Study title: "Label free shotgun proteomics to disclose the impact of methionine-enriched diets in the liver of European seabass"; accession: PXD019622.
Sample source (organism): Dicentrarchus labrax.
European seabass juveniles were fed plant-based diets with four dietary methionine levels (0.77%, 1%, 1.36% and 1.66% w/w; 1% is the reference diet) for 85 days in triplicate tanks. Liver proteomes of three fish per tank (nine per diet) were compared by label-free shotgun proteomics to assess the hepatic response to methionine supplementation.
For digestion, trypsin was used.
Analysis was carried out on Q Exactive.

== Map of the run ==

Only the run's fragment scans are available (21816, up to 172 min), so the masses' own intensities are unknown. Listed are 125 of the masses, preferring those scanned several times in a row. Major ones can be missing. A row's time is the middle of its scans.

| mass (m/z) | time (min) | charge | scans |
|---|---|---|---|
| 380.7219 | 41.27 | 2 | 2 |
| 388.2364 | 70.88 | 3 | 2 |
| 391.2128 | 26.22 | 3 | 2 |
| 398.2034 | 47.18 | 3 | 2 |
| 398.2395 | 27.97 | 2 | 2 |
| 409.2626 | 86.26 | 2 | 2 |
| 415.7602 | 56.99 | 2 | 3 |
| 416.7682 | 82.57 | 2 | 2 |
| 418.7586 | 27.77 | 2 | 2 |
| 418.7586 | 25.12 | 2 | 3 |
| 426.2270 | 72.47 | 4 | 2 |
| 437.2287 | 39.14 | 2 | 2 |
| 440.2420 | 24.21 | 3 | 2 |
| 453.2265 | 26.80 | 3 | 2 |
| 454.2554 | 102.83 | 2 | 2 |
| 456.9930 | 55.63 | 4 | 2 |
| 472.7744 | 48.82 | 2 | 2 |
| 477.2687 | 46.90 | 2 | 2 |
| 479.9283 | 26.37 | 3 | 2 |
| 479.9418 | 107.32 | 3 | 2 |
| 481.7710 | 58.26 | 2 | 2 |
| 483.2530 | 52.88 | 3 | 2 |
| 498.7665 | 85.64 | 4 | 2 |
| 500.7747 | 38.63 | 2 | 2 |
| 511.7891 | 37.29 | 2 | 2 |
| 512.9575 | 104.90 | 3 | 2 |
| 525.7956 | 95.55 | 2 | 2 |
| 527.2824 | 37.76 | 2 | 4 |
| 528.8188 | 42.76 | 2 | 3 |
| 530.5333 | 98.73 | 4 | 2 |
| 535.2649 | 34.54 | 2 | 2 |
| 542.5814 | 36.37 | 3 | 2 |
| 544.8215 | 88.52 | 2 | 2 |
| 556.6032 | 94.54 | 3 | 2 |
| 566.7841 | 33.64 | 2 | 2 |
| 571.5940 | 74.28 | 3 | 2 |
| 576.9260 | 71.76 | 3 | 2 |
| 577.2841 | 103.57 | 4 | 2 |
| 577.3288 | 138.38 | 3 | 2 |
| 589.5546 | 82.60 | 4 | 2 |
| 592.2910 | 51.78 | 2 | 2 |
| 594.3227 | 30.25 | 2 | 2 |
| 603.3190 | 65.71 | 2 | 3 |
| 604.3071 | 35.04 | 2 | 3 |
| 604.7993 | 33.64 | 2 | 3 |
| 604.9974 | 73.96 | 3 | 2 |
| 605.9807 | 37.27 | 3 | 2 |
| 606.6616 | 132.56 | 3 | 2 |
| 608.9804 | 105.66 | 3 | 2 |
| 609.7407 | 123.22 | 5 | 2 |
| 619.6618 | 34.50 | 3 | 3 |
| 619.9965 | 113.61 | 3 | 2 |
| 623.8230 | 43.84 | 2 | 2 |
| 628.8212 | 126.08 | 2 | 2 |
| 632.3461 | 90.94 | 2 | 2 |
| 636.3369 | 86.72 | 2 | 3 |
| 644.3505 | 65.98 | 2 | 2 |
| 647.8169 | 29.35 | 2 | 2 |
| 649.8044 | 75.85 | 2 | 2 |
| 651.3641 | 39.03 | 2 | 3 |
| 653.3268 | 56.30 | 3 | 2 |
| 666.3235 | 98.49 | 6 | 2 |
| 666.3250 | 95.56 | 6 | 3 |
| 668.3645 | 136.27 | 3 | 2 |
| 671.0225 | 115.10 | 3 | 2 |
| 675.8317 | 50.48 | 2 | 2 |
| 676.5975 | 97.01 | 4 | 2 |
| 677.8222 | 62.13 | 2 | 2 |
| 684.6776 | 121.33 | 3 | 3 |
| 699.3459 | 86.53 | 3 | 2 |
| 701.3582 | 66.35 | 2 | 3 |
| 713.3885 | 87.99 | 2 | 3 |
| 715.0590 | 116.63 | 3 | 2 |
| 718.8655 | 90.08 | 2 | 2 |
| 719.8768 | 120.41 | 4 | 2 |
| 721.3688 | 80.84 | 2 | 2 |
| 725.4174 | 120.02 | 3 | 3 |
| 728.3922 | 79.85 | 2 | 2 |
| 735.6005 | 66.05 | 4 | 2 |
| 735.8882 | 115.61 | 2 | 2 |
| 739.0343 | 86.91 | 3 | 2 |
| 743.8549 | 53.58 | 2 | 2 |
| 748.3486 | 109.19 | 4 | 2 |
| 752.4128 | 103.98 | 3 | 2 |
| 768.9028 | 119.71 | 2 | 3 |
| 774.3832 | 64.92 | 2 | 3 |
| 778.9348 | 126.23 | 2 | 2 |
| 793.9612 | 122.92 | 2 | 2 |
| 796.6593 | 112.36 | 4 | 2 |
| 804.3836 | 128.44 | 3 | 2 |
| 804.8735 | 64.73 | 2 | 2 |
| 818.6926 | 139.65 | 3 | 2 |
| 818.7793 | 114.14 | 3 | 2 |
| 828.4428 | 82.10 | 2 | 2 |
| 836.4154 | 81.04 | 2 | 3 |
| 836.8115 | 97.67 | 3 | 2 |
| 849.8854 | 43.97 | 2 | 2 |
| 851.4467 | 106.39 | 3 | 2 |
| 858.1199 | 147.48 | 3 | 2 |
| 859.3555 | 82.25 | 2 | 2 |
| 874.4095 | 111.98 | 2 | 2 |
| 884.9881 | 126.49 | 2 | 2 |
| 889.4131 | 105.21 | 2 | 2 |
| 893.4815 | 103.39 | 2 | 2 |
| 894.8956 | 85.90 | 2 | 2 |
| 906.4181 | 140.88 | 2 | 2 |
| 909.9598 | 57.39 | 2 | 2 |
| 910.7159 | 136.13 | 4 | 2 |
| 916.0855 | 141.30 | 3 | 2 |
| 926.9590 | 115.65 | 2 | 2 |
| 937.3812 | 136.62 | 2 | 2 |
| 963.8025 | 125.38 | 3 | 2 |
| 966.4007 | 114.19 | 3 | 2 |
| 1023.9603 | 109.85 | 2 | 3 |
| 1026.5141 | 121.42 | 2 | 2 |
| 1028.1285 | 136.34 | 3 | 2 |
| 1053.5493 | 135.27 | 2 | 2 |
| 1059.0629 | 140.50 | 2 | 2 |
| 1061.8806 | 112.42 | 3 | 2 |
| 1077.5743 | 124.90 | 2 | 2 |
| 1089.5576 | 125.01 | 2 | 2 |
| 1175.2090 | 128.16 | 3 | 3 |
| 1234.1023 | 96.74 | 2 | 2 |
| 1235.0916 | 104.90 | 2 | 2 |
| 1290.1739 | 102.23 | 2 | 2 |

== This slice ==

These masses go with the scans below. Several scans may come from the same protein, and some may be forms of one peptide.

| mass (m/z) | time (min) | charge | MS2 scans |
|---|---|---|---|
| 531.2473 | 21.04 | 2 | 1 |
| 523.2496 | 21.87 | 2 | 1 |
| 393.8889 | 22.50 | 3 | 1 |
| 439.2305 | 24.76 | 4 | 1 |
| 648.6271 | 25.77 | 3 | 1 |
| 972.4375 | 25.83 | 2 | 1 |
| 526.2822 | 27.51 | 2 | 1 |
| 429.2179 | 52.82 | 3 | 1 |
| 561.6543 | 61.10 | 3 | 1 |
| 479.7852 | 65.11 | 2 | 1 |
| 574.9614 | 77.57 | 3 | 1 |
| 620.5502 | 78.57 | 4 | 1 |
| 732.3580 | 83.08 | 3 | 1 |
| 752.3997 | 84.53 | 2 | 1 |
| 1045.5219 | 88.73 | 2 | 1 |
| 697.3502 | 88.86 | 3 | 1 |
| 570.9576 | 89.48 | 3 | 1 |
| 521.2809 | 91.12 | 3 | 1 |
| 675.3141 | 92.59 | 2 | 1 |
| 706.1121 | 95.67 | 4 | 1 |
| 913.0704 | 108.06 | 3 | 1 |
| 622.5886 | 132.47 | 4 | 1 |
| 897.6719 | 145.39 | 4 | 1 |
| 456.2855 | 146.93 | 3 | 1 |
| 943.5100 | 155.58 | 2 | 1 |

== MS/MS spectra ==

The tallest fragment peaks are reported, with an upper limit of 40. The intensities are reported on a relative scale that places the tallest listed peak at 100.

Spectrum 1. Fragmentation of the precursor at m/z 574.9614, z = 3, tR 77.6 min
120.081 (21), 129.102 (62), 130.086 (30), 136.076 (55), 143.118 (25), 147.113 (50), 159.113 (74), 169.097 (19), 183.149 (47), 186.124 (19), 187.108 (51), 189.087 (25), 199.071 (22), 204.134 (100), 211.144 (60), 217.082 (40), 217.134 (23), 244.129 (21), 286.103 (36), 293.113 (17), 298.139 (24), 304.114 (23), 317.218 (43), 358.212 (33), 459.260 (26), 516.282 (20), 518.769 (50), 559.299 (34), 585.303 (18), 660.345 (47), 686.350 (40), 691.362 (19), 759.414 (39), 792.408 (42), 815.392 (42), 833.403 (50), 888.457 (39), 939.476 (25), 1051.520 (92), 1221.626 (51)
Candidate: VSESVGIYEVTHQFK (confidence 99%)
Source protein: CXXC motif containing zinc binding protein (A0A8P4KI11)
Labelled peaks: 120.081 [immonium F], 129.102 [y1-H2O], 130.086 [y1-NH3], 136.076 [immonium Y], 147.113 [y1], 159.113 [a2], 169.097 [b2-H2O], 187.108 [b2], 189.087 [SE-CO internal], 199.071 [SE-H2O internal], 217.082 [SE internal], 244.129 [SVG internal], 286.103 [SES-H2O internal], 293.113 [YE internal], 298.139 [b3-H2O], 304.114 [SES internal], 559.299 [y4], 660.345 [y5], 759.414 [y6], 888.457 [y7], 1051.520 [y8], 1221.626 [y10]

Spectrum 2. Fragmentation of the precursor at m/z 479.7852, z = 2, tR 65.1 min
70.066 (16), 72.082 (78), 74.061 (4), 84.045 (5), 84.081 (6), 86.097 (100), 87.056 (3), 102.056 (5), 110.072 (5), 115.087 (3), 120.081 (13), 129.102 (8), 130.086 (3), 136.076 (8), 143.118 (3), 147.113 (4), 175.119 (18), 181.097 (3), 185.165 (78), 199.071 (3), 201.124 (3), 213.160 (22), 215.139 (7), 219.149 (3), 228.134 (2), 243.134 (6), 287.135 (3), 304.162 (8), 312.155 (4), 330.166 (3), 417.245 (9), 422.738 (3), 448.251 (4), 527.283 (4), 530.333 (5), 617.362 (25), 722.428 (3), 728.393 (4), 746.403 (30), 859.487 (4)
Candidate: VLESLIER (confidence 90%)
Source protein: Dolichol-phosphate mannosyltransferase subunit 1 (A0A8P4GKU2)
Labelled peaks: 72.082 [immonium V], 84.045 [immonium E-H2O], 86.097 [immonium L/I], 102.056 [immonium E], 175.119 [y1], 185.165 [a2], 201.124 [SL internal], 213.160 [b2], 215.139 [LE-CO internal], 243.134 [LE internal], 287.135 [y2-NH3], 304.162 [y2], 312.155 [LES-H2O internal], 330.166 [LES internal], 417.245 [y3], 530.333 [y4], 617.362 [y5], 728.393 [y6-H2O], 746.403 [y6], 859.487 [y7]

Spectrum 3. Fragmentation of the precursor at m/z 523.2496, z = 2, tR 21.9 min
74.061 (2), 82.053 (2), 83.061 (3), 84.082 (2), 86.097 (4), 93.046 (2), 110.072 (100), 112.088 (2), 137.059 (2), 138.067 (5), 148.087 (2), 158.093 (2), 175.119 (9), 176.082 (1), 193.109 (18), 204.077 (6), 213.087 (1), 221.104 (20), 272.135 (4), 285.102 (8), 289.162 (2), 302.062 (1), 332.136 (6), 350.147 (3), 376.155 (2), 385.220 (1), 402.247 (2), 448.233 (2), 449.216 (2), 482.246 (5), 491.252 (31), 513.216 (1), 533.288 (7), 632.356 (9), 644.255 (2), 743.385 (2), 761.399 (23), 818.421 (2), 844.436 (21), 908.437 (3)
Candidate: HM[+15.9949]EVMINR (confidence 99%)
Source protein: Sterol carrier protein 2 (scp2a, A0A8P4K8Q8)
Labelled peaks: 86.097 [immonium L/I], 110.072 [immonium H], 112.088 [immonium R-NH3], 158.093 [y1-NH3], 175.119 [y1], 221.104 [b2-CH4SO], 272.135 [y2-NH3], 285.102 [b2], 289.162 [y2], 350.147 [b3-CH4SO], 376.155 [M[+15.9949]EV internal], 385.220 [y3-NH3], 402.247 [y3], 449.216 [b4-CH4SO], 491.252 [precursor-CH4SO^2], 513.216 [b4], 533.288 [y4], 632.356 [y5], 644.255 [b5], 743.385 [y6-H2O], 761.399 [y6], 844.436 [y7-CH4SO], 908.437 [y7]

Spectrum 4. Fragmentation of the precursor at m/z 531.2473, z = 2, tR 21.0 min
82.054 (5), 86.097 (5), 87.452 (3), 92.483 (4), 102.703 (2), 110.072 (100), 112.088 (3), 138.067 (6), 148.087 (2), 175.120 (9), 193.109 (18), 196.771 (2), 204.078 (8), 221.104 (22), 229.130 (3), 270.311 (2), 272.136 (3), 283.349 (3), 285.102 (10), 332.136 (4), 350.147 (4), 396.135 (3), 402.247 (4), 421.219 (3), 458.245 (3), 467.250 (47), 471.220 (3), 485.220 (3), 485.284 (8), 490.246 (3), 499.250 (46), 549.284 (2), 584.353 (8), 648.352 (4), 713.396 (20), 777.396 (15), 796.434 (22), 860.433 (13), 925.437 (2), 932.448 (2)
Compared with scan 3, the neutral mass is about 16.00 Da heavier. Shared peaks include that scan's b2, y1 and y3. Moved by the same mass: that scan's y4 to 549.284, y5 to 648.352, y6 to 777.396.
Candidate: HM[+15.9949]EVM[+15.9949]INR (confidence 99%)
Source protein: Sterol carrier protein 2 (scp2a, A0A8P4K8Q8)
Labelled peaks: 86.097 [immonium L/I], 110.072 [immonium H], 112.088 [immonium R-NH3], 175.120 [y1], 221.104 [b2-CH4SO], 272.136 [y2-NH3], 285.102 [b2], 350.147 [b3-CH4SO], 396.135 [b3-H2O], 402.247 [y3], 485.284 [y4-CH4SO], 499.250 [precursor-CH4SO^2], 549.284 [y4], 584.353 [y5-CH4SO], 648.352 [y5], 713.396 [y6-CH4SO], 777.396 [y6], 860.433 [y7-CH4SO]

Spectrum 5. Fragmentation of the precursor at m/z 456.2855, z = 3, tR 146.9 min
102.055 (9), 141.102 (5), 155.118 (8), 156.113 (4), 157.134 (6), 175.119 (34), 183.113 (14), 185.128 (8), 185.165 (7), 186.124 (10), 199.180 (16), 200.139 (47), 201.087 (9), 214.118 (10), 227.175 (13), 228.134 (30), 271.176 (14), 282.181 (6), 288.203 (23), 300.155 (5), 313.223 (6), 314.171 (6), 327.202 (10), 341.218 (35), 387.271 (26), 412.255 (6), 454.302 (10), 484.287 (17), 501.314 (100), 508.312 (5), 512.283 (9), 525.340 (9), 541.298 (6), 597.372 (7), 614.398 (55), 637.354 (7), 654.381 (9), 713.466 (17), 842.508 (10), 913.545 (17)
Candidate: NLLLAEVLNVIR (confidence 99%)
Source protein: 4-aminobutyrate aminotransferase, mitochondrial (abat, A0A8C4DWR6)
Labelled peaks: 102.055 [immonium E], 157.134 [LA-CO internal], 175.119 [y1], 185.128 [LA internal], 186.124 [NV-CO internal], 199.180 [LL-CO internal], 200.139 [a2], 201.087 [AE internal], 214.118 [NV internal], 227.175 [LL internal], 228.134 [b2], 271.176 [y2-NH3], 288.203 [y2], 300.155 [AEV internal], 313.223 [a3], 314.171 [LAE internal], 327.202 [VLN internal], 341.218 [b3], 387.271 [y3], 454.302 [b4], 484.287 [y4-NH3], 501.314 [y4], 508.312 [b5-NH3], 525.340 [b5], 597.372 [y5-NH3], 614.398 [y5], 637.354 [b6-NH3], 654.381 [b6], 713.466 [y6], 842.508 [y7], 913.545 [y8]

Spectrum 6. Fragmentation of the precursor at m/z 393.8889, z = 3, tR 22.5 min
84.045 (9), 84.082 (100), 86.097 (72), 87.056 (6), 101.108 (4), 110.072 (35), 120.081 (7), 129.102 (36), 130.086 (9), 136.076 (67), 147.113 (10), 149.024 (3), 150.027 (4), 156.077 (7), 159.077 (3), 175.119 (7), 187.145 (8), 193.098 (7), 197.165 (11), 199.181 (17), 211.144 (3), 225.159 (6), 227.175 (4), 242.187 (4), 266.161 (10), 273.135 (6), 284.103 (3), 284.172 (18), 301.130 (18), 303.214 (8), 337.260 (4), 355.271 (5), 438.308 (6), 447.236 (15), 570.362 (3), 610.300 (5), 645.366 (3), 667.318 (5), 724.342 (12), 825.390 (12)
Candidate: KLLTGGYYHK (confidence 99%)
Source protein: 4-aminobutyrate aminotransferase, mitochondrial (abat, A0A8C4DWR6)
Labelled peaks: 84.082 [immonium K-NH3], 86.097 [immonium L/I], 101.108 [a1], 110.072 [immonium H], 129.102 [y1-H2O], 130.086 [y1-NH3], 136.076 [immonium Y], 147.113 [y1], 159.077 [TG internal], 199.181 [LL-CO internal], 225.159 [b2-NH3], 227.175 [LL internal], 242.187 [b2], 266.161 [y2-H2O], 273.135 [YH-CO internal], 284.172 [y2], 301.130 [YH internal], 337.260 [b3-H2O], 355.271 [b3], 438.308 [b4-H2O], 447.236 [y3], 570.362 [b6], 610.300 [y4], 667.318 [y5], 724.342 [y6], 825.390 [y7]

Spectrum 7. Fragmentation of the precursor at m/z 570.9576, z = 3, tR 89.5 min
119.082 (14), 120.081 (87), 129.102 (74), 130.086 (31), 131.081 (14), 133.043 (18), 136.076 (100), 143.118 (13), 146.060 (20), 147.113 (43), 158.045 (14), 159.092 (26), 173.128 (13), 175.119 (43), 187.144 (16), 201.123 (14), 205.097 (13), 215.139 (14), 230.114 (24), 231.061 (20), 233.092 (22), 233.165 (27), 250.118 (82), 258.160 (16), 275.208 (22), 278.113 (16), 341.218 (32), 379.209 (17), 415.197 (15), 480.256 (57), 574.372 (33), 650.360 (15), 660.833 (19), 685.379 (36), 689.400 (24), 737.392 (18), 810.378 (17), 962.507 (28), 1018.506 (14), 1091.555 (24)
Candidate: NYLTQEC[+57.0215]IDWLKK (confidence 99%)
Source protein: a variant or close relative of MHC class Ia antigen (Dila-UA, M9V300)
Labelled peaks: 129.102 [y1-H2O], 130.086 [y1-NH3], 133.043 [immonium C(cam)], 136.076 [immonium Y], 147.113 [y1], 159.092 [immonium W], 250.118 [a2], 275.208 [y2], 278.113 [b2], 415.197 [IDW internal], 574.372 [y4], 660.833 [y10^2], 689.400 [y5], 962.507 [y7], 1091.555 [y8]

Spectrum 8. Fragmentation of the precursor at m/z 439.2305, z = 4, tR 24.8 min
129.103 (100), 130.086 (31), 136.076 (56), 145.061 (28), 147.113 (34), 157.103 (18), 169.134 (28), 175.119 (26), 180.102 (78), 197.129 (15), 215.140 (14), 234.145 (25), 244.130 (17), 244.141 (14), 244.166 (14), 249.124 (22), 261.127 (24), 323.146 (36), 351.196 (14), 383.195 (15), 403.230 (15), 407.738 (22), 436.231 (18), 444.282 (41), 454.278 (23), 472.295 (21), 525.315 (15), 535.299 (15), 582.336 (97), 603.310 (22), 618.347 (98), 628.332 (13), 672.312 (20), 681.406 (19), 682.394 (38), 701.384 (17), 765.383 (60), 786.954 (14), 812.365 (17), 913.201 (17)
Candidate: SGVYQHVSGSAVGGHAIK (confidence 90%)
Source protein: Cathepsin B (ctsba, A0A8C4DVG5)
Labelled peaks: 129.103 [y1-H2O], 130.086 [y1-NH3], 136.076 [immonium Y], 145.061 [b2], 147.113 [y1], 244.130 [b3], 323.146 [GGHA internal], 525.315 [y5], 582.336 [y6], 672.312 [b6], 681.406 [y7]

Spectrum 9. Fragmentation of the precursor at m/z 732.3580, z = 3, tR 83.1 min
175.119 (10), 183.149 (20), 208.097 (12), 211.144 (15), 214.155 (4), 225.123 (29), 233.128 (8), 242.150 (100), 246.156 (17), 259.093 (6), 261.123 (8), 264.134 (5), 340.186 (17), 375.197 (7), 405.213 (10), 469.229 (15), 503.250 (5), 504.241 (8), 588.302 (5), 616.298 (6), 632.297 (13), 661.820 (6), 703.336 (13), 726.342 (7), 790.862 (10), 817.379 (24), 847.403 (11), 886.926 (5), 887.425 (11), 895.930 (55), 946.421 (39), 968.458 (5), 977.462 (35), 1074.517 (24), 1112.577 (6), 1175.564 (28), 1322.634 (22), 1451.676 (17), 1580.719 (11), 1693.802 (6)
Candidate: LQYPLEEFTKENAQEEAR (confidence 99%)
Source protein: 4-aminobutyrate aminotransferase, mitochondrial (abat, A0A8C4DWR6)
Labelled peaks: 175.119 [y1], 183.149 [PL-CO internal], 211.144 [PL internal], 214.155 [a2], 225.123 [b2-NH3], 233.128 [YP-CO internal], 242.150 [b2], 246.156 [y2], 259.093 [EE internal], 261.123 [YP internal], 340.186 [PLE internal], 375.197 [y3], 405.213 [b3], 469.229 [PLEE internal], 503.250 [YPLE internal], 504.241 [y4], 616.298 [PLEEF internal], 632.297 [y5], 661.820 [y11^2], 703.336 [y6], 726.342 [y12^2], 790.862 [y13^2], 817.379 [y7], 847.403 [y14^2], 886.926 [y15-H2O^2], 887.425 [y15-NH3^2], 895.930 [y15^2], 946.421 [y8], 968.458 [y16-H2O^2], 977.462 [y16^2], 1074.517 [y9], 1175.564 [y10], 1322.634 [y11], 1451.676 [y12], 1580.719 [y13], 1693.802 [y14]

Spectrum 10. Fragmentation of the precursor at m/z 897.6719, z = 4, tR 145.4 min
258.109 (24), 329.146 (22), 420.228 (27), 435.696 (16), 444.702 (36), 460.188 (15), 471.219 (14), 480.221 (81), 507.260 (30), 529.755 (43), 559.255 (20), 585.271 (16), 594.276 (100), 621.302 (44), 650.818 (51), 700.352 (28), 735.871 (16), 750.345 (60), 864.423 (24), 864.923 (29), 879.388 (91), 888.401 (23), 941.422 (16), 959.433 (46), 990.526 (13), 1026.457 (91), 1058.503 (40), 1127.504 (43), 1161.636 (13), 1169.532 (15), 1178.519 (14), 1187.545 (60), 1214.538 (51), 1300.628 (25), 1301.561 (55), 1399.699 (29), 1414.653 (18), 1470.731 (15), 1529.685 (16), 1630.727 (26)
Candidate: EHHLENQAVEIVAQEMVTDLSSTFEENSC[+57.0215]IK (confidence 99%)
Source protein: Sterol carrier protein 2 (scp2a, A0A8P4K8Q8)
Labelled peaks: 258.109 [QE internal], 329.146 [AQE internal], 420.228 [y3], 435.696 [b7-H2O^2], 444.702 [b7^2], 460.188 [AQEM internal], 471.219 [b8-H2O^2], 480.221 [b8^2], 507.260 [y4], 529.755 [b9^2], 585.271 [b10-H2O^2], 594.276 [b10^2], 621.302 [y5], 650.818 [b11^2], 700.352 [b12^2], 735.871 [b13^2], 750.345 [y6], 864.423 [b15^2], 864.923 [b15^2 iso1], 879.388 [y7], 888.401 [b7], 941.422 [b8-H2O], 959.433 [b8], 1026.457 [y8], 1058.503 [b9], 1127.504 [y9], 1169.532 [b10-H2O], 1187.545 [b10], 1214.538 [y10], 1300.628 [b11], 1301.561 [y11], 1399.699 [b12], 1414.653 [y12], 1470.731 [b13], 1529.685 [y13], 1630.727 [y14]

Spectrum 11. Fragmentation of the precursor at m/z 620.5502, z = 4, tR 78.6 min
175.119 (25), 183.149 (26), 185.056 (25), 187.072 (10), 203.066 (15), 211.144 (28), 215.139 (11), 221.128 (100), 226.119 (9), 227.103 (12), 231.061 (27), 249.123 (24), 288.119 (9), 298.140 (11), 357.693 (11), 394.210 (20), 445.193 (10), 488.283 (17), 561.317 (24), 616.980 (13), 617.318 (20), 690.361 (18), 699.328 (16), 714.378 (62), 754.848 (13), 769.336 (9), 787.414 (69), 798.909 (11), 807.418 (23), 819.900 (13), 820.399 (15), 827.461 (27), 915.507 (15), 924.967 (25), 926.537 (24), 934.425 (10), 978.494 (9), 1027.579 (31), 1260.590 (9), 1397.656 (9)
Candidate: DDITGEPLIQHDDDKPEALMAR (confidence 99%)
Source protein: GTP:AMP phosphotransferase AK3, mitochondrial (AK3, A0A8C4IMU6)
Labelled peaks: 175.119 [y1], 203.066 [a2], 231.061 [b2], 288.119 [TGE internal], 298.140 [PEA internal], 394.210 [y7^2], 445.193 [b4], 561.317 [y5], 616.980 [y16^3], 617.318 [y16^3 iso1], 690.361 [y6], 699.328 [y12^2], 754.848 [y13-NH3^2], 787.414 [y7], 819.900 [y14^2], 820.399 [y14^2 iso1], 915.507 [y8], 924.967 [y16^2], 1260.590 [y11], 1397.656 [y12]

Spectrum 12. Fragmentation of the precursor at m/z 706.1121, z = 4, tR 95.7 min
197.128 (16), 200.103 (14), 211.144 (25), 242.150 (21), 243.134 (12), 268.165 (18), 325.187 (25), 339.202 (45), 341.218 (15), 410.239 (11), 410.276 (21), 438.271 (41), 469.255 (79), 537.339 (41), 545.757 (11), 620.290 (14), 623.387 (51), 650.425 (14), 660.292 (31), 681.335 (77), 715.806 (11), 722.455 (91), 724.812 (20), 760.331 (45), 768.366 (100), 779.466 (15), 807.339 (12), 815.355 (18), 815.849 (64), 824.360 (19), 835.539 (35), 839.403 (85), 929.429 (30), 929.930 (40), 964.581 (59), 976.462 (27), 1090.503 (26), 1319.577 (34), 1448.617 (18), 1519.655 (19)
Candidate: GKPVAGIVIEPIQAEGGDNHASPDFFR (confidence 99%)
Source protein: 4-aminobutyrate aminotransferase, mitochondrial (abat, A0A8C4DWR6)
Labelled peaks: 197.128 [PV internal], 200.103 [QA internal], 211.144 [PI internal], 242.150 [IQ internal], 243.134 [IE internal], 268.165 [PVA internal], 325.187 [PVAG internal], 339.202 [PIQ internal], 341.218 [VAGI internal], 410.239 [PIQA internal], 438.271 [PVAGI internal], 469.255 [y3], 537.339 [PVAGIV internal], 545.757 [y9^2], 623.387 [b7], 660.292 [y12^2], 681.335 [y5], 715.806 [y13-H2O^2], 722.455 [b8], 724.812 [y13^2], 760.331 [y14^2], 768.366 [y6], 815.355 [y15-H2O^2], 815.849 [y15-NH3^2], 824.360 [y15^2], 835.539 [b9], 839.403 [y7], 929.429 [y17^2], 929.930 [y17^2 iso1], 964.581 [b10], 976.462 [y8], 1090.503 [y9], 1319.577 [y12], 1448.617 [y13], 1519.655 [y14]

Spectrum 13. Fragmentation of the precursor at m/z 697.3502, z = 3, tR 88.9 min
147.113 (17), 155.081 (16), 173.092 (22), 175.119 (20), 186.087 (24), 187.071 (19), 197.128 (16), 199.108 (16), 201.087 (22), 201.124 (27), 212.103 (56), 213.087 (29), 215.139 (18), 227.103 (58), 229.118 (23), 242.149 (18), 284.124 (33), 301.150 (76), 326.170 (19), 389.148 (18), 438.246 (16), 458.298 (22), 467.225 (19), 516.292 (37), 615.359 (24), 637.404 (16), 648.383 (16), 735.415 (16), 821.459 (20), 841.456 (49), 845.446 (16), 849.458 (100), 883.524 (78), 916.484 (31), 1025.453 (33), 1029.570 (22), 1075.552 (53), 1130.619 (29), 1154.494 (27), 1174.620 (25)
Candidate: RPPSPISNPEVMEQLNPNA (confidence 90%)
Source protein: MHC class Ia antigen (Dila-UA, M9V300)
Labelled peaks: 186.087 [y2-H2O], 187.071 [y2-NH3], 284.124 [y3-NH3], 301.150 [y3], 326.170 [PEV internal], 389.148 [MEQ internal], 438.246 [b4], 648.383 [b6], 735.415 [b7], 821.459 [a8], 849.458 [b8], 1075.552 [b10], 1174.620 [b11]

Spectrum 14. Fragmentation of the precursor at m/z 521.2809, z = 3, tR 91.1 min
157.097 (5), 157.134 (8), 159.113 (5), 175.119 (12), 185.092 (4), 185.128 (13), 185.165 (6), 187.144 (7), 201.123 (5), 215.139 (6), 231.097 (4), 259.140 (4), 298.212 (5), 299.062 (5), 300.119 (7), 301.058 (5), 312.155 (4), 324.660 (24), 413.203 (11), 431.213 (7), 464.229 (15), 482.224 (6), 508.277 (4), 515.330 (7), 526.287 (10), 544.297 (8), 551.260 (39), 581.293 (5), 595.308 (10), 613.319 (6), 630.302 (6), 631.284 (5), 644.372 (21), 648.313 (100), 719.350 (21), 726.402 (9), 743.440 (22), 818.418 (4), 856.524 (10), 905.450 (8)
Candidate: ITESLLSVAPSGMTR (confidence 99%)
Source protein: 4-aminobutyrate aminotransferase, mitochondrial (abat, A0A8C4DWR6)
Labelled peaks: 157.097 [PS-CO internal], 175.119 [y1], 185.092 [PS internal], 187.144 [a2], 201.123 [SL internal], 215.139 [b2], 231.097 [TE internal], 259.140 [y2-NH3], 324.660 [y6^2], 413.203 [b4-H2O], 431.213 [b4], 464.229 [y4], 526.287 [b5-H2O], 544.297 [b5], 551.260 [y5], 630.302 [y6-H2O], 631.284 [y6-NH3], 648.313 [y6], 719.350 [y7], 726.402 [b7-H2O], 818.418 [y8], 905.450 [y9]
Another precursor seems to contribute: LAIVEVLQR, 2+, precursor 520.83. Ions: 185.128 [b2], 298.212 [b3], 515.330 [y4], 644.372 [y5], 743.440 [y6], 856.524 [y7]

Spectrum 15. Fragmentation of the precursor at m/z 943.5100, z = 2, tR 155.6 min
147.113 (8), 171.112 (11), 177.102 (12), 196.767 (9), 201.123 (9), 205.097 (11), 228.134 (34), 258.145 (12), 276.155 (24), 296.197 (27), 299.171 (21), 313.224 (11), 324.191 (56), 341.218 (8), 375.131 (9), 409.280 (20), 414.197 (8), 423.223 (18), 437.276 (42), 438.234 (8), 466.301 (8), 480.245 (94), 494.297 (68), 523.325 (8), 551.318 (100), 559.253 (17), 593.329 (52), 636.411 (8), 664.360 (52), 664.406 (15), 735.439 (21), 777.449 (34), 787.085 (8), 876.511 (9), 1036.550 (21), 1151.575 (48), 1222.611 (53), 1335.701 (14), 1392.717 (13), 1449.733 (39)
Candidate: [-17.0265]-QLVLGGLADC[+57.0215]VLALGFEK (confidence 99%)
Source protein: Sterol carrier protein 2 (scp2a, A0A8P4K8Q8)
Labelled peaks: 147.113 [y1], 171.112 [LG internal], 177.102 [GF-CO internal], 205.097 [GF internal], 228.134 [LGG internal], 258.145 [y2-H2O], 276.155 [y2], 296.197 [a3], 299.171 [GGLA internal], 324.191 [b3], 341.218 [LGGL internal], 375.131 [DC[+57.0215]V internal], 409.280 [a4], 423.223 [y3], 437.276 [b4], 466.301 [a5], 480.245 [y4], 494.297 [b5], 523.325 [a6], 551.318 [b6], 593.329 [y5], 636.411 [a7], 664.360 [y6], 664.406 [b7], 735.439 [b8], 777.449 [y7], 876.511 [y8], 1036.550 [y9], 1151.575 [y10], 1222.611 [y11], 1335.701 [y12], 1392.717 [y13], 1449.733 [y14]

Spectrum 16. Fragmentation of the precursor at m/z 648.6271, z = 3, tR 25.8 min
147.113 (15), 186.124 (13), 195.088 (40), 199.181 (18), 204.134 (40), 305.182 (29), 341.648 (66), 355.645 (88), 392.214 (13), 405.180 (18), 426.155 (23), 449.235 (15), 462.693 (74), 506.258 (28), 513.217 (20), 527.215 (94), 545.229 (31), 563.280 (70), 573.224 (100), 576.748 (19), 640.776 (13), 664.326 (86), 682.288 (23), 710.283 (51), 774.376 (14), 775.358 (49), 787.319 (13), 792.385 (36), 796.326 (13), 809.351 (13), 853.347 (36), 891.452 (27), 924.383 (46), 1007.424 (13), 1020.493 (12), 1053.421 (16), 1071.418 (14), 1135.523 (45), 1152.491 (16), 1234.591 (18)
Candidate: HGC[+57.0215]AFHVDEVQTGGGSTGK (confidence 99%)
Source protein: 4-aminobutyrate aminotransferase, mitochondrial (abat, A0A8C4DWR6)
Labelled peaks: 147.113 [y1], 186.124 [y2-H2O], 195.088 [b2], 204.134 [y2], 305.182 [y3], 355.645 [b6^2], 392.214 [y4], 405.180 [b7^2], 426.155 [b4], 449.235 [y5], 462.693 [b8^2], 506.258 [y6], 527.215 [b9^2], 545.229 [a5], 563.280 [y7], 573.224 [b5], 576.748 [b10^2], 640.776 [b11^2], 664.326 [y8], 682.288 [a6], 710.283 [b6], 774.376 [y9-H2O], 775.358 [y9-NH3], 792.385 [y9], 809.351 [b7], 891.452 [y10], 924.383 [b8], 1020.493 [y11], 1053.421 [b9], 1135.523 [y12], 1152.491 [b10], 1234.591 [y13]

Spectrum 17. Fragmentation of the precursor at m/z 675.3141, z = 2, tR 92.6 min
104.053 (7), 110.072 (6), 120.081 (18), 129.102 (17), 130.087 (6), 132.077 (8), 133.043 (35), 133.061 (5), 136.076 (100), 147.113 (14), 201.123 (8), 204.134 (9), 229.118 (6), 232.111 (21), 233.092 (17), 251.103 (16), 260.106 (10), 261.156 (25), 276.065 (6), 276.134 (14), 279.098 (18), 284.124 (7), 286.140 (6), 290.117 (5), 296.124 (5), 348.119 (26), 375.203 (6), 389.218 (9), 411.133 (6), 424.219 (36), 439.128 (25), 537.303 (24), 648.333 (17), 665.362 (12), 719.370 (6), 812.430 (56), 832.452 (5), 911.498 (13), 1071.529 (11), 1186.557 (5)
Candidate: YDC[+57.0215]VFQLYGGK (confidence 99%)
Source protein: MHC class Ia antigen (Dila-UA, M9V300)
Labelled peaks: 120.081 [immonium F], 129.102 [y1-H2O], 130.087 [y1-NH3], 133.043 [immonium C(cam)], 136.076 [immonium Y], 147.113 [y1], 204.134 [y2], 232.111 [C[+57.0215]V-CO internal], 251.103 [a2], 260.106 [C[+57.0215]V internal], 261.156 [y3], 276.065 [DC[+57.0215] internal], 276.134 [FQ internal], 279.098 [b2], 375.203 [VFQ internal], 389.218 [FQL internal], 411.133 [a3], 424.219 [y4], 439.128 [b3], 537.303 [y5], 648.333 [y6-NH3], 665.362 [y6], 812.430 [y7], 911.498 [y8], 1071.529 [y9], 1186.557 [y10]

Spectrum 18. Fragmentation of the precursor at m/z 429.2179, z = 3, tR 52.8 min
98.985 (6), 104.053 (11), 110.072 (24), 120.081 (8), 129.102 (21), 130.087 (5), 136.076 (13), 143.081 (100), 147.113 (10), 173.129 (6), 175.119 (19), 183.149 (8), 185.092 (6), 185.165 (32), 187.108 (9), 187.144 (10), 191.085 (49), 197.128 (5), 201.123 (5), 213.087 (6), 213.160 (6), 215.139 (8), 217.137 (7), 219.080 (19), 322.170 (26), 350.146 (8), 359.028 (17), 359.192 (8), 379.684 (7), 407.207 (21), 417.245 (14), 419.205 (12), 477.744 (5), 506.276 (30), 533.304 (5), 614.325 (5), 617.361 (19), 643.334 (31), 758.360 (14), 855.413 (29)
Candidate: SMLVPDHVMTR (confidence 99%)
Source protein: GTP:AMP phosphotransferase AK3, mitochondrial (AK3, A0A8C4IMU6)
Labelled peaks: 104.053 [immonium M], 110.072 [immonium H], 175.119 [y1], 185.092 [PD-CO internal], 185.165 [LV-CO internal], 191.085 [a2], 197.128 [VP internal], 213.087 [PD internal], 213.160 [LV internal], 219.080 [b2], 322.170 [y5^2], 350.146 [PDH internal], 379.684 [y6^2], 407.207 [y3], 419.205 [y7-H2O^2], 477.744 [y8^2], 506.276 [y4], 643.334 [y5], 758.360 [y6], 855.413 [y7]

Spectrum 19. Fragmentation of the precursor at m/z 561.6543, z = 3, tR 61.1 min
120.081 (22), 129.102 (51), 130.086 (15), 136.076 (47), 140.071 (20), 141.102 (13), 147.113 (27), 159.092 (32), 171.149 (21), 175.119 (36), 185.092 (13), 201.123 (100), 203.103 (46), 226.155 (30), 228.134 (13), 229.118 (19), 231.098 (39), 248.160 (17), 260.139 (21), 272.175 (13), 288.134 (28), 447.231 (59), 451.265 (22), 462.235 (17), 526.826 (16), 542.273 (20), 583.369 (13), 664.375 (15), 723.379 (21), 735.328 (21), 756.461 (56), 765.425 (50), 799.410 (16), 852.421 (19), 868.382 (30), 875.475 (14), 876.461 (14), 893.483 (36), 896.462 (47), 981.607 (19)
Candidate: TETWIAPKPQAVITK (confidence 99%)
Source protein: a variant or close relative of MHC class Ia antigen (Dila-UA, M9V300)
Labelled peaks: 129.102 [y1-H2O], 130.086 [y1-NH3], 147.113 [y1], 159.092 [immonium W], 203.103 [a2], 231.098 [b2], 248.160 [y2], 451.265 [PKPQ internal], 526.826 [y10^2], 583.369 [y11^2], 756.461 [y7], 981.607 [y9]

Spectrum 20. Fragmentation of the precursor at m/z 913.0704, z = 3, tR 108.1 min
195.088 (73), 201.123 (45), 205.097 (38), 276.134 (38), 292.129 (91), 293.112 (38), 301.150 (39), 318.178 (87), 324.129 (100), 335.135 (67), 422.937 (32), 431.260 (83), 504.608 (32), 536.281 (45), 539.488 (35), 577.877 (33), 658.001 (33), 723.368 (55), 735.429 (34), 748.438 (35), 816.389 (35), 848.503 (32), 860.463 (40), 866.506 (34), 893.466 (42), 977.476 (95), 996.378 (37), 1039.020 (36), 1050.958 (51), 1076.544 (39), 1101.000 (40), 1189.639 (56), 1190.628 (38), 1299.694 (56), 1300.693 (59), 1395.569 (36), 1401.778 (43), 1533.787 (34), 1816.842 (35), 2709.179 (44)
Candidate: NGYGFVEFEDNRDADDAVYELNGK (confidence 60%)
Source protein: a variant or close relative of Serine/arginine-rich splicing factor 5 (srsf5b, A0A8P4KE85), if the peptide is right
Labelled peaks: 301.150 [y3-NH3], 318.178 [y3], 335.135 [b3], 431.260 [y4], 723.368 [y6], 893.466 [y8]

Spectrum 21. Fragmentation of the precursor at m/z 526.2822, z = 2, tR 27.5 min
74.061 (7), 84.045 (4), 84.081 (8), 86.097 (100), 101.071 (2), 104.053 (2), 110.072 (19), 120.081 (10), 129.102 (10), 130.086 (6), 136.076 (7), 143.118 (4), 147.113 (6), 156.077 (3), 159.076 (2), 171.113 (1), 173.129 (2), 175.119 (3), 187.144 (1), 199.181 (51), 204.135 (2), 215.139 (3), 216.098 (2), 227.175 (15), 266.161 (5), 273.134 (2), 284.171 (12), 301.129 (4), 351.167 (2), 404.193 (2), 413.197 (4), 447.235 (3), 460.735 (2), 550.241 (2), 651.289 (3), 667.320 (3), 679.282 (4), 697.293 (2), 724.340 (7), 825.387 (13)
Relative to scan 6, this peptide measures about 128.10 Da lighter. Shared peaks include that scan's y1, y2, y3, y5, y6 and y7. Moved by the same mass: scan 6's b3 to 227.175 (b2 here).
Candidate: LLTGGYYHK (confidence 99%)
Source protein: 4-aminobutyrate aminotransferase, mitochondrial (abat, A0A8C4DWR6)
Labelled peaks: 74.061 [immonium T], 84.081 [immonium K-NH3], 86.097 [immonium L/I], 110.072 [immonium H], 129.102 [y1-H2O], 130.086 [y1-NH3], 136.076 [immonium Y], 147.113 [y1], 159.076 [TG internal], 187.144 [LT-CO internal], 199.181 [a2], 215.139 [LT internal], 216.098 [TGG internal], 227.175 [b2], 266.161 [y2-H2O], 273.134 [YH-CO internal], 284.171 [y2], 301.129 [YH internal], 404.193 [y7-H2O^2], 413.197 [y7^2], 447.235 [y3], 460.735 [y8-H2O^2], 667.320 [y5], 724.340 [y6], 825.387 [y7]

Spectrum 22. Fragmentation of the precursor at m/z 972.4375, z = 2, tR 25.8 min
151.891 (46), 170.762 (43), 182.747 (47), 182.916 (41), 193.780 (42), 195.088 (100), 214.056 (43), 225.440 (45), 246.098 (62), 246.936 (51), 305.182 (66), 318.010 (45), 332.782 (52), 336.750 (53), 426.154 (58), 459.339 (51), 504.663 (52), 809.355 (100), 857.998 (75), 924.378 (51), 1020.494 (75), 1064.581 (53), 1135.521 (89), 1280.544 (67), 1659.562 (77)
The same neutral mass as scan 16, in a different charge state and at about the same time. The peaks in common include scan 16's b2, b4, b7, b8, y3, y11 and y12.
Candidate: HGC[+57.0215]AFHVDEVQTGGGSTGK (confidence 90%)
Source protein: 4-aminobutyrate aminotransferase, mitochondrial (abat, A0A8C4DWR6)
Labelled peaks: 195.088 [b2], 305.182 [y3], 426.154 [b4], 809.355 [b7], 924.378 [b8], 1020.494 [y11], 1135.521 [y12], 1280.544 [b11]

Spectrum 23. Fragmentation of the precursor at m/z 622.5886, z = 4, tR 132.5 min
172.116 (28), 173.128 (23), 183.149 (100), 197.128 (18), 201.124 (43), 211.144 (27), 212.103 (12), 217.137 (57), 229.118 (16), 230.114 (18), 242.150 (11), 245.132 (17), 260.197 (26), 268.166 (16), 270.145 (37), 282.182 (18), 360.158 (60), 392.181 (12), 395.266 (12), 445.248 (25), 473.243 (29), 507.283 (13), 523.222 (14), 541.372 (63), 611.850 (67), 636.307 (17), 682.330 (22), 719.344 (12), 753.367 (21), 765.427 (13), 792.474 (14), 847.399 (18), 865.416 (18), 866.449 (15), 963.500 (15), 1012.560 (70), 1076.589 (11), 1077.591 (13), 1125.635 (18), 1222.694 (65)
Candidate: MLDIYTQISSIPIGYNHPALLK (confidence 99%)
Source protein: 4-aminobutyrate aminotransferase, mitochondrial (abat, A0A8C4DWR6)
Labelled peaks: 173.128 [IS-CO internal], 183.149 [IP-CO internal], 201.124 [IS internal], 211.144 [IP internal], 212.103 [TQ-H2O internal], 217.137 [a2], 229.118 [LD internal], 230.114 [TQ internal], 242.150 [QI internal], 245.132 [b2], 260.197 [y2], 268.166 [PIG internal], 282.182 [PAL internal], 360.158 [b3], 392.181 [DIY internal], 395.266 [PALL internal], 445.248 [a4], 473.243 [b4], 541.372 [y5], 611.850 [y11^2], 636.307 [b5], 682.330 [PIGYNH internal], 719.344 [b6-H2O], 792.474 [y7], 847.399 [b7-H2O], 865.416 [b7], 1012.560 [y9], 1125.635 [y10], 1222.694 [y11]

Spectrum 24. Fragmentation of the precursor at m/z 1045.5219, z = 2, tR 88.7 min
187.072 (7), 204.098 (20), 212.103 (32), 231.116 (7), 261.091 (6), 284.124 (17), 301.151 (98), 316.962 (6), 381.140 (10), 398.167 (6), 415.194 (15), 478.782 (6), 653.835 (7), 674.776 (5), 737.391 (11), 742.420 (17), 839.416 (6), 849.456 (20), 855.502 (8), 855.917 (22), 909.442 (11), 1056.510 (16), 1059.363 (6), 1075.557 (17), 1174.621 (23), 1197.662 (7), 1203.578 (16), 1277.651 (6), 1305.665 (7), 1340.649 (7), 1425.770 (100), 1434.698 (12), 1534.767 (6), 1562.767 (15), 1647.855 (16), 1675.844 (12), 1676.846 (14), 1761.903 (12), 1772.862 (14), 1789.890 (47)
The same neutral mass as scan 13, in a different charge state and at about the same time. Recurring here: scan 13's b8, b10, b11 and y3.
Candidate: RPPSPISNPEVMEQLNPNA (confidence 99%)
Source protein: MHC class Ia antigen (Dila-UA, M9V300)
Labelled peaks: 187.072 [y2-NH3], 204.098 [y2], 212.103 [NP internal], 231.116 [VM internal], 261.091 [ME internal], 284.124 [y3-NH3], 301.151 [y3], 398.167 [y4-NH3], 415.194 [y4], 849.456 [b8], 1075.557 [b10], 1174.621 [b11], 1305.665 [b12], 1434.698 [b13], 1534.767 [a14], 1562.767 [b14], 1647.855 [a15], 1675.844 [b15], 1676.846 [b15 iso1], 1761.903 [a16], 1772.862 [b16-NH3], 1789.890 [b16]

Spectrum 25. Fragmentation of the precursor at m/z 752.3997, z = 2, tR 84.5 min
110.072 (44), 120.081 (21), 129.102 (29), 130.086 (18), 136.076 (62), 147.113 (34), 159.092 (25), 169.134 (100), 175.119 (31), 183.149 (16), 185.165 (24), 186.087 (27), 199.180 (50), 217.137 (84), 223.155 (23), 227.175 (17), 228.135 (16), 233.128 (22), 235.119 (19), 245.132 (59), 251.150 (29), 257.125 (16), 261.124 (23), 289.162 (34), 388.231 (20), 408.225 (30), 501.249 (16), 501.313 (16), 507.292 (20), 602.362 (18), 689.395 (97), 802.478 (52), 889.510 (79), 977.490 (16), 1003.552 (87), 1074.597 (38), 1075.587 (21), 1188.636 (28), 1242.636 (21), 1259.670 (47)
Candidate: LMANANSLSTLVNR (confidence 99%)
Source protein: 4-aminobutyrate aminotransferase, mitochondrial (abat, A0A8C4DWR6)
Labelled peaks: 175.119 [y1], 186.087 [AN internal], 217.137 [a2], 245.132 [b2], 257.125 [ANA internal], 289.162 [y2], 388.231 [y3], 501.249 [b5], 501.313 [y4], 602.362 [y5], 689.395 [y6], 802.478 [y7], 889.510 [y8], 1003.552 [y9], 1074.597 [y10], 1188.636 [y11], 1242.636 [y12-NH3], 1259.670 [y12]

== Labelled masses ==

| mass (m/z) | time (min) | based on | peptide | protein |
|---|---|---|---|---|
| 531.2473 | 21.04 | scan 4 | HM[+15.9949]EVM[+15.9949]INR | scp2a |
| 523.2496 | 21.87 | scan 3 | HM[+15.9949]EVMINR | scp2a |
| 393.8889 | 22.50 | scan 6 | KLLTGGYYHK | abat |
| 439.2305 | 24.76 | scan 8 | SGVYQHVSGSAVGGHAIK | ctsba |
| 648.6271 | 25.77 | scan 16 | HGC[+57.0215]AFHVDEVQTGGGSTGK | abat |
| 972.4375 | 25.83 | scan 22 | HGC[+57.0215]AFHVDEVQTGGGSTGK | abat |
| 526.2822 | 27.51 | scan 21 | LLTGGYYHK | abat |
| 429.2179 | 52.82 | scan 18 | SMLVPDHVMTR | AK3 |
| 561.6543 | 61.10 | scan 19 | TETWIAPKPQAVITK | a variant or close relative of Dila-UA |
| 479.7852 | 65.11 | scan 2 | VLESLIER | Dolichol-phosphate mannosyltransferase subunit 1 (A0A8P4GKU2) |
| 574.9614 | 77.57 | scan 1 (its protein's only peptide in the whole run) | VSESVGIYEVTHQFK | CXXC motif containing zinc binding protein (A0A8P4KI11) (rests on one peptide) |
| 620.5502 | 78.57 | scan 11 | DDITGEPLIQHDDDKPEALMAR | AK3 |
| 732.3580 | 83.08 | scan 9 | LQYPLEEFTKENAQEEAR | abat |
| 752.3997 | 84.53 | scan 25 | LMANANSLSTLVNR | abat |
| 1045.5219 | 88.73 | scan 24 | RPPSPISNPEVMEQLNPNA | Dila-UA |
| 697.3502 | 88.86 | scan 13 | RPPSPISNPEVMEQLNPNA | Dila-UA |
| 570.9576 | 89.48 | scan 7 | NYLTQEC[+57.0215]IDWLKK | a variant or close relative of Dila-UA |
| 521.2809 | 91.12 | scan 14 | ITESLLSVAPSGMTR | abat |
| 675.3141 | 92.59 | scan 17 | YDC[+57.0215]VFQLYGGK | Dila-UA |
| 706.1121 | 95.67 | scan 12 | GKPVAGIVIEPIQAEGGDNHASPDFFR | abat |
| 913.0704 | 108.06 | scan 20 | NGYGFVEFEDNRDADDAVYELNGK (uncertain) | a variant or close relative of srsf5b, if the peptide is right |
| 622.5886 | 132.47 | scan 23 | MLDIYTQISSIPIGYNHPALLK | abat |
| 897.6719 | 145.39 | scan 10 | EHHLENQAVEIVAQEMVTDLSSTFEENSC[+57.0215]IK | scp2a |
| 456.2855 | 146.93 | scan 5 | NLLLAEVLNVIR | abat |
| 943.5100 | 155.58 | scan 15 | [-17.0265]-QLVLGGLADC[+57.0215]VLALGFEK | scp2a |

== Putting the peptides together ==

- Scans 3, 4, 10 and 15: 3 peptides of Sterol carrier protein 2 (scp2a, A0A8P4K8Q8). These scans cover residues 101-118, 138-145 and 239-269 of its 547 residues.
- Scans 5, 6, 9, 12, 14, 16, 21, 22, 23 and 25: 9 peptides of 4-aminobutyrate aminotransferase, mitochondrial (abat, A0A8C4DWR6). These scans cover residues 95-130, 145-159, 253-270, 286-312, 321-339, 360-369 and 391-402 of its 502 residues.
- Scans 7, 13, 17, 19 and 24: 4 peptides of MHC class Ia antigen (Dila-UA, M9V300) or of its close relatives.
- Scans 11 and 18: 2 peptides of GTP:AMP phosphotransferase AK3, mitochondrial (AK3, A0A8C4IMU6). These scans cover residues 60-70 and 148-169 of its 226 residues.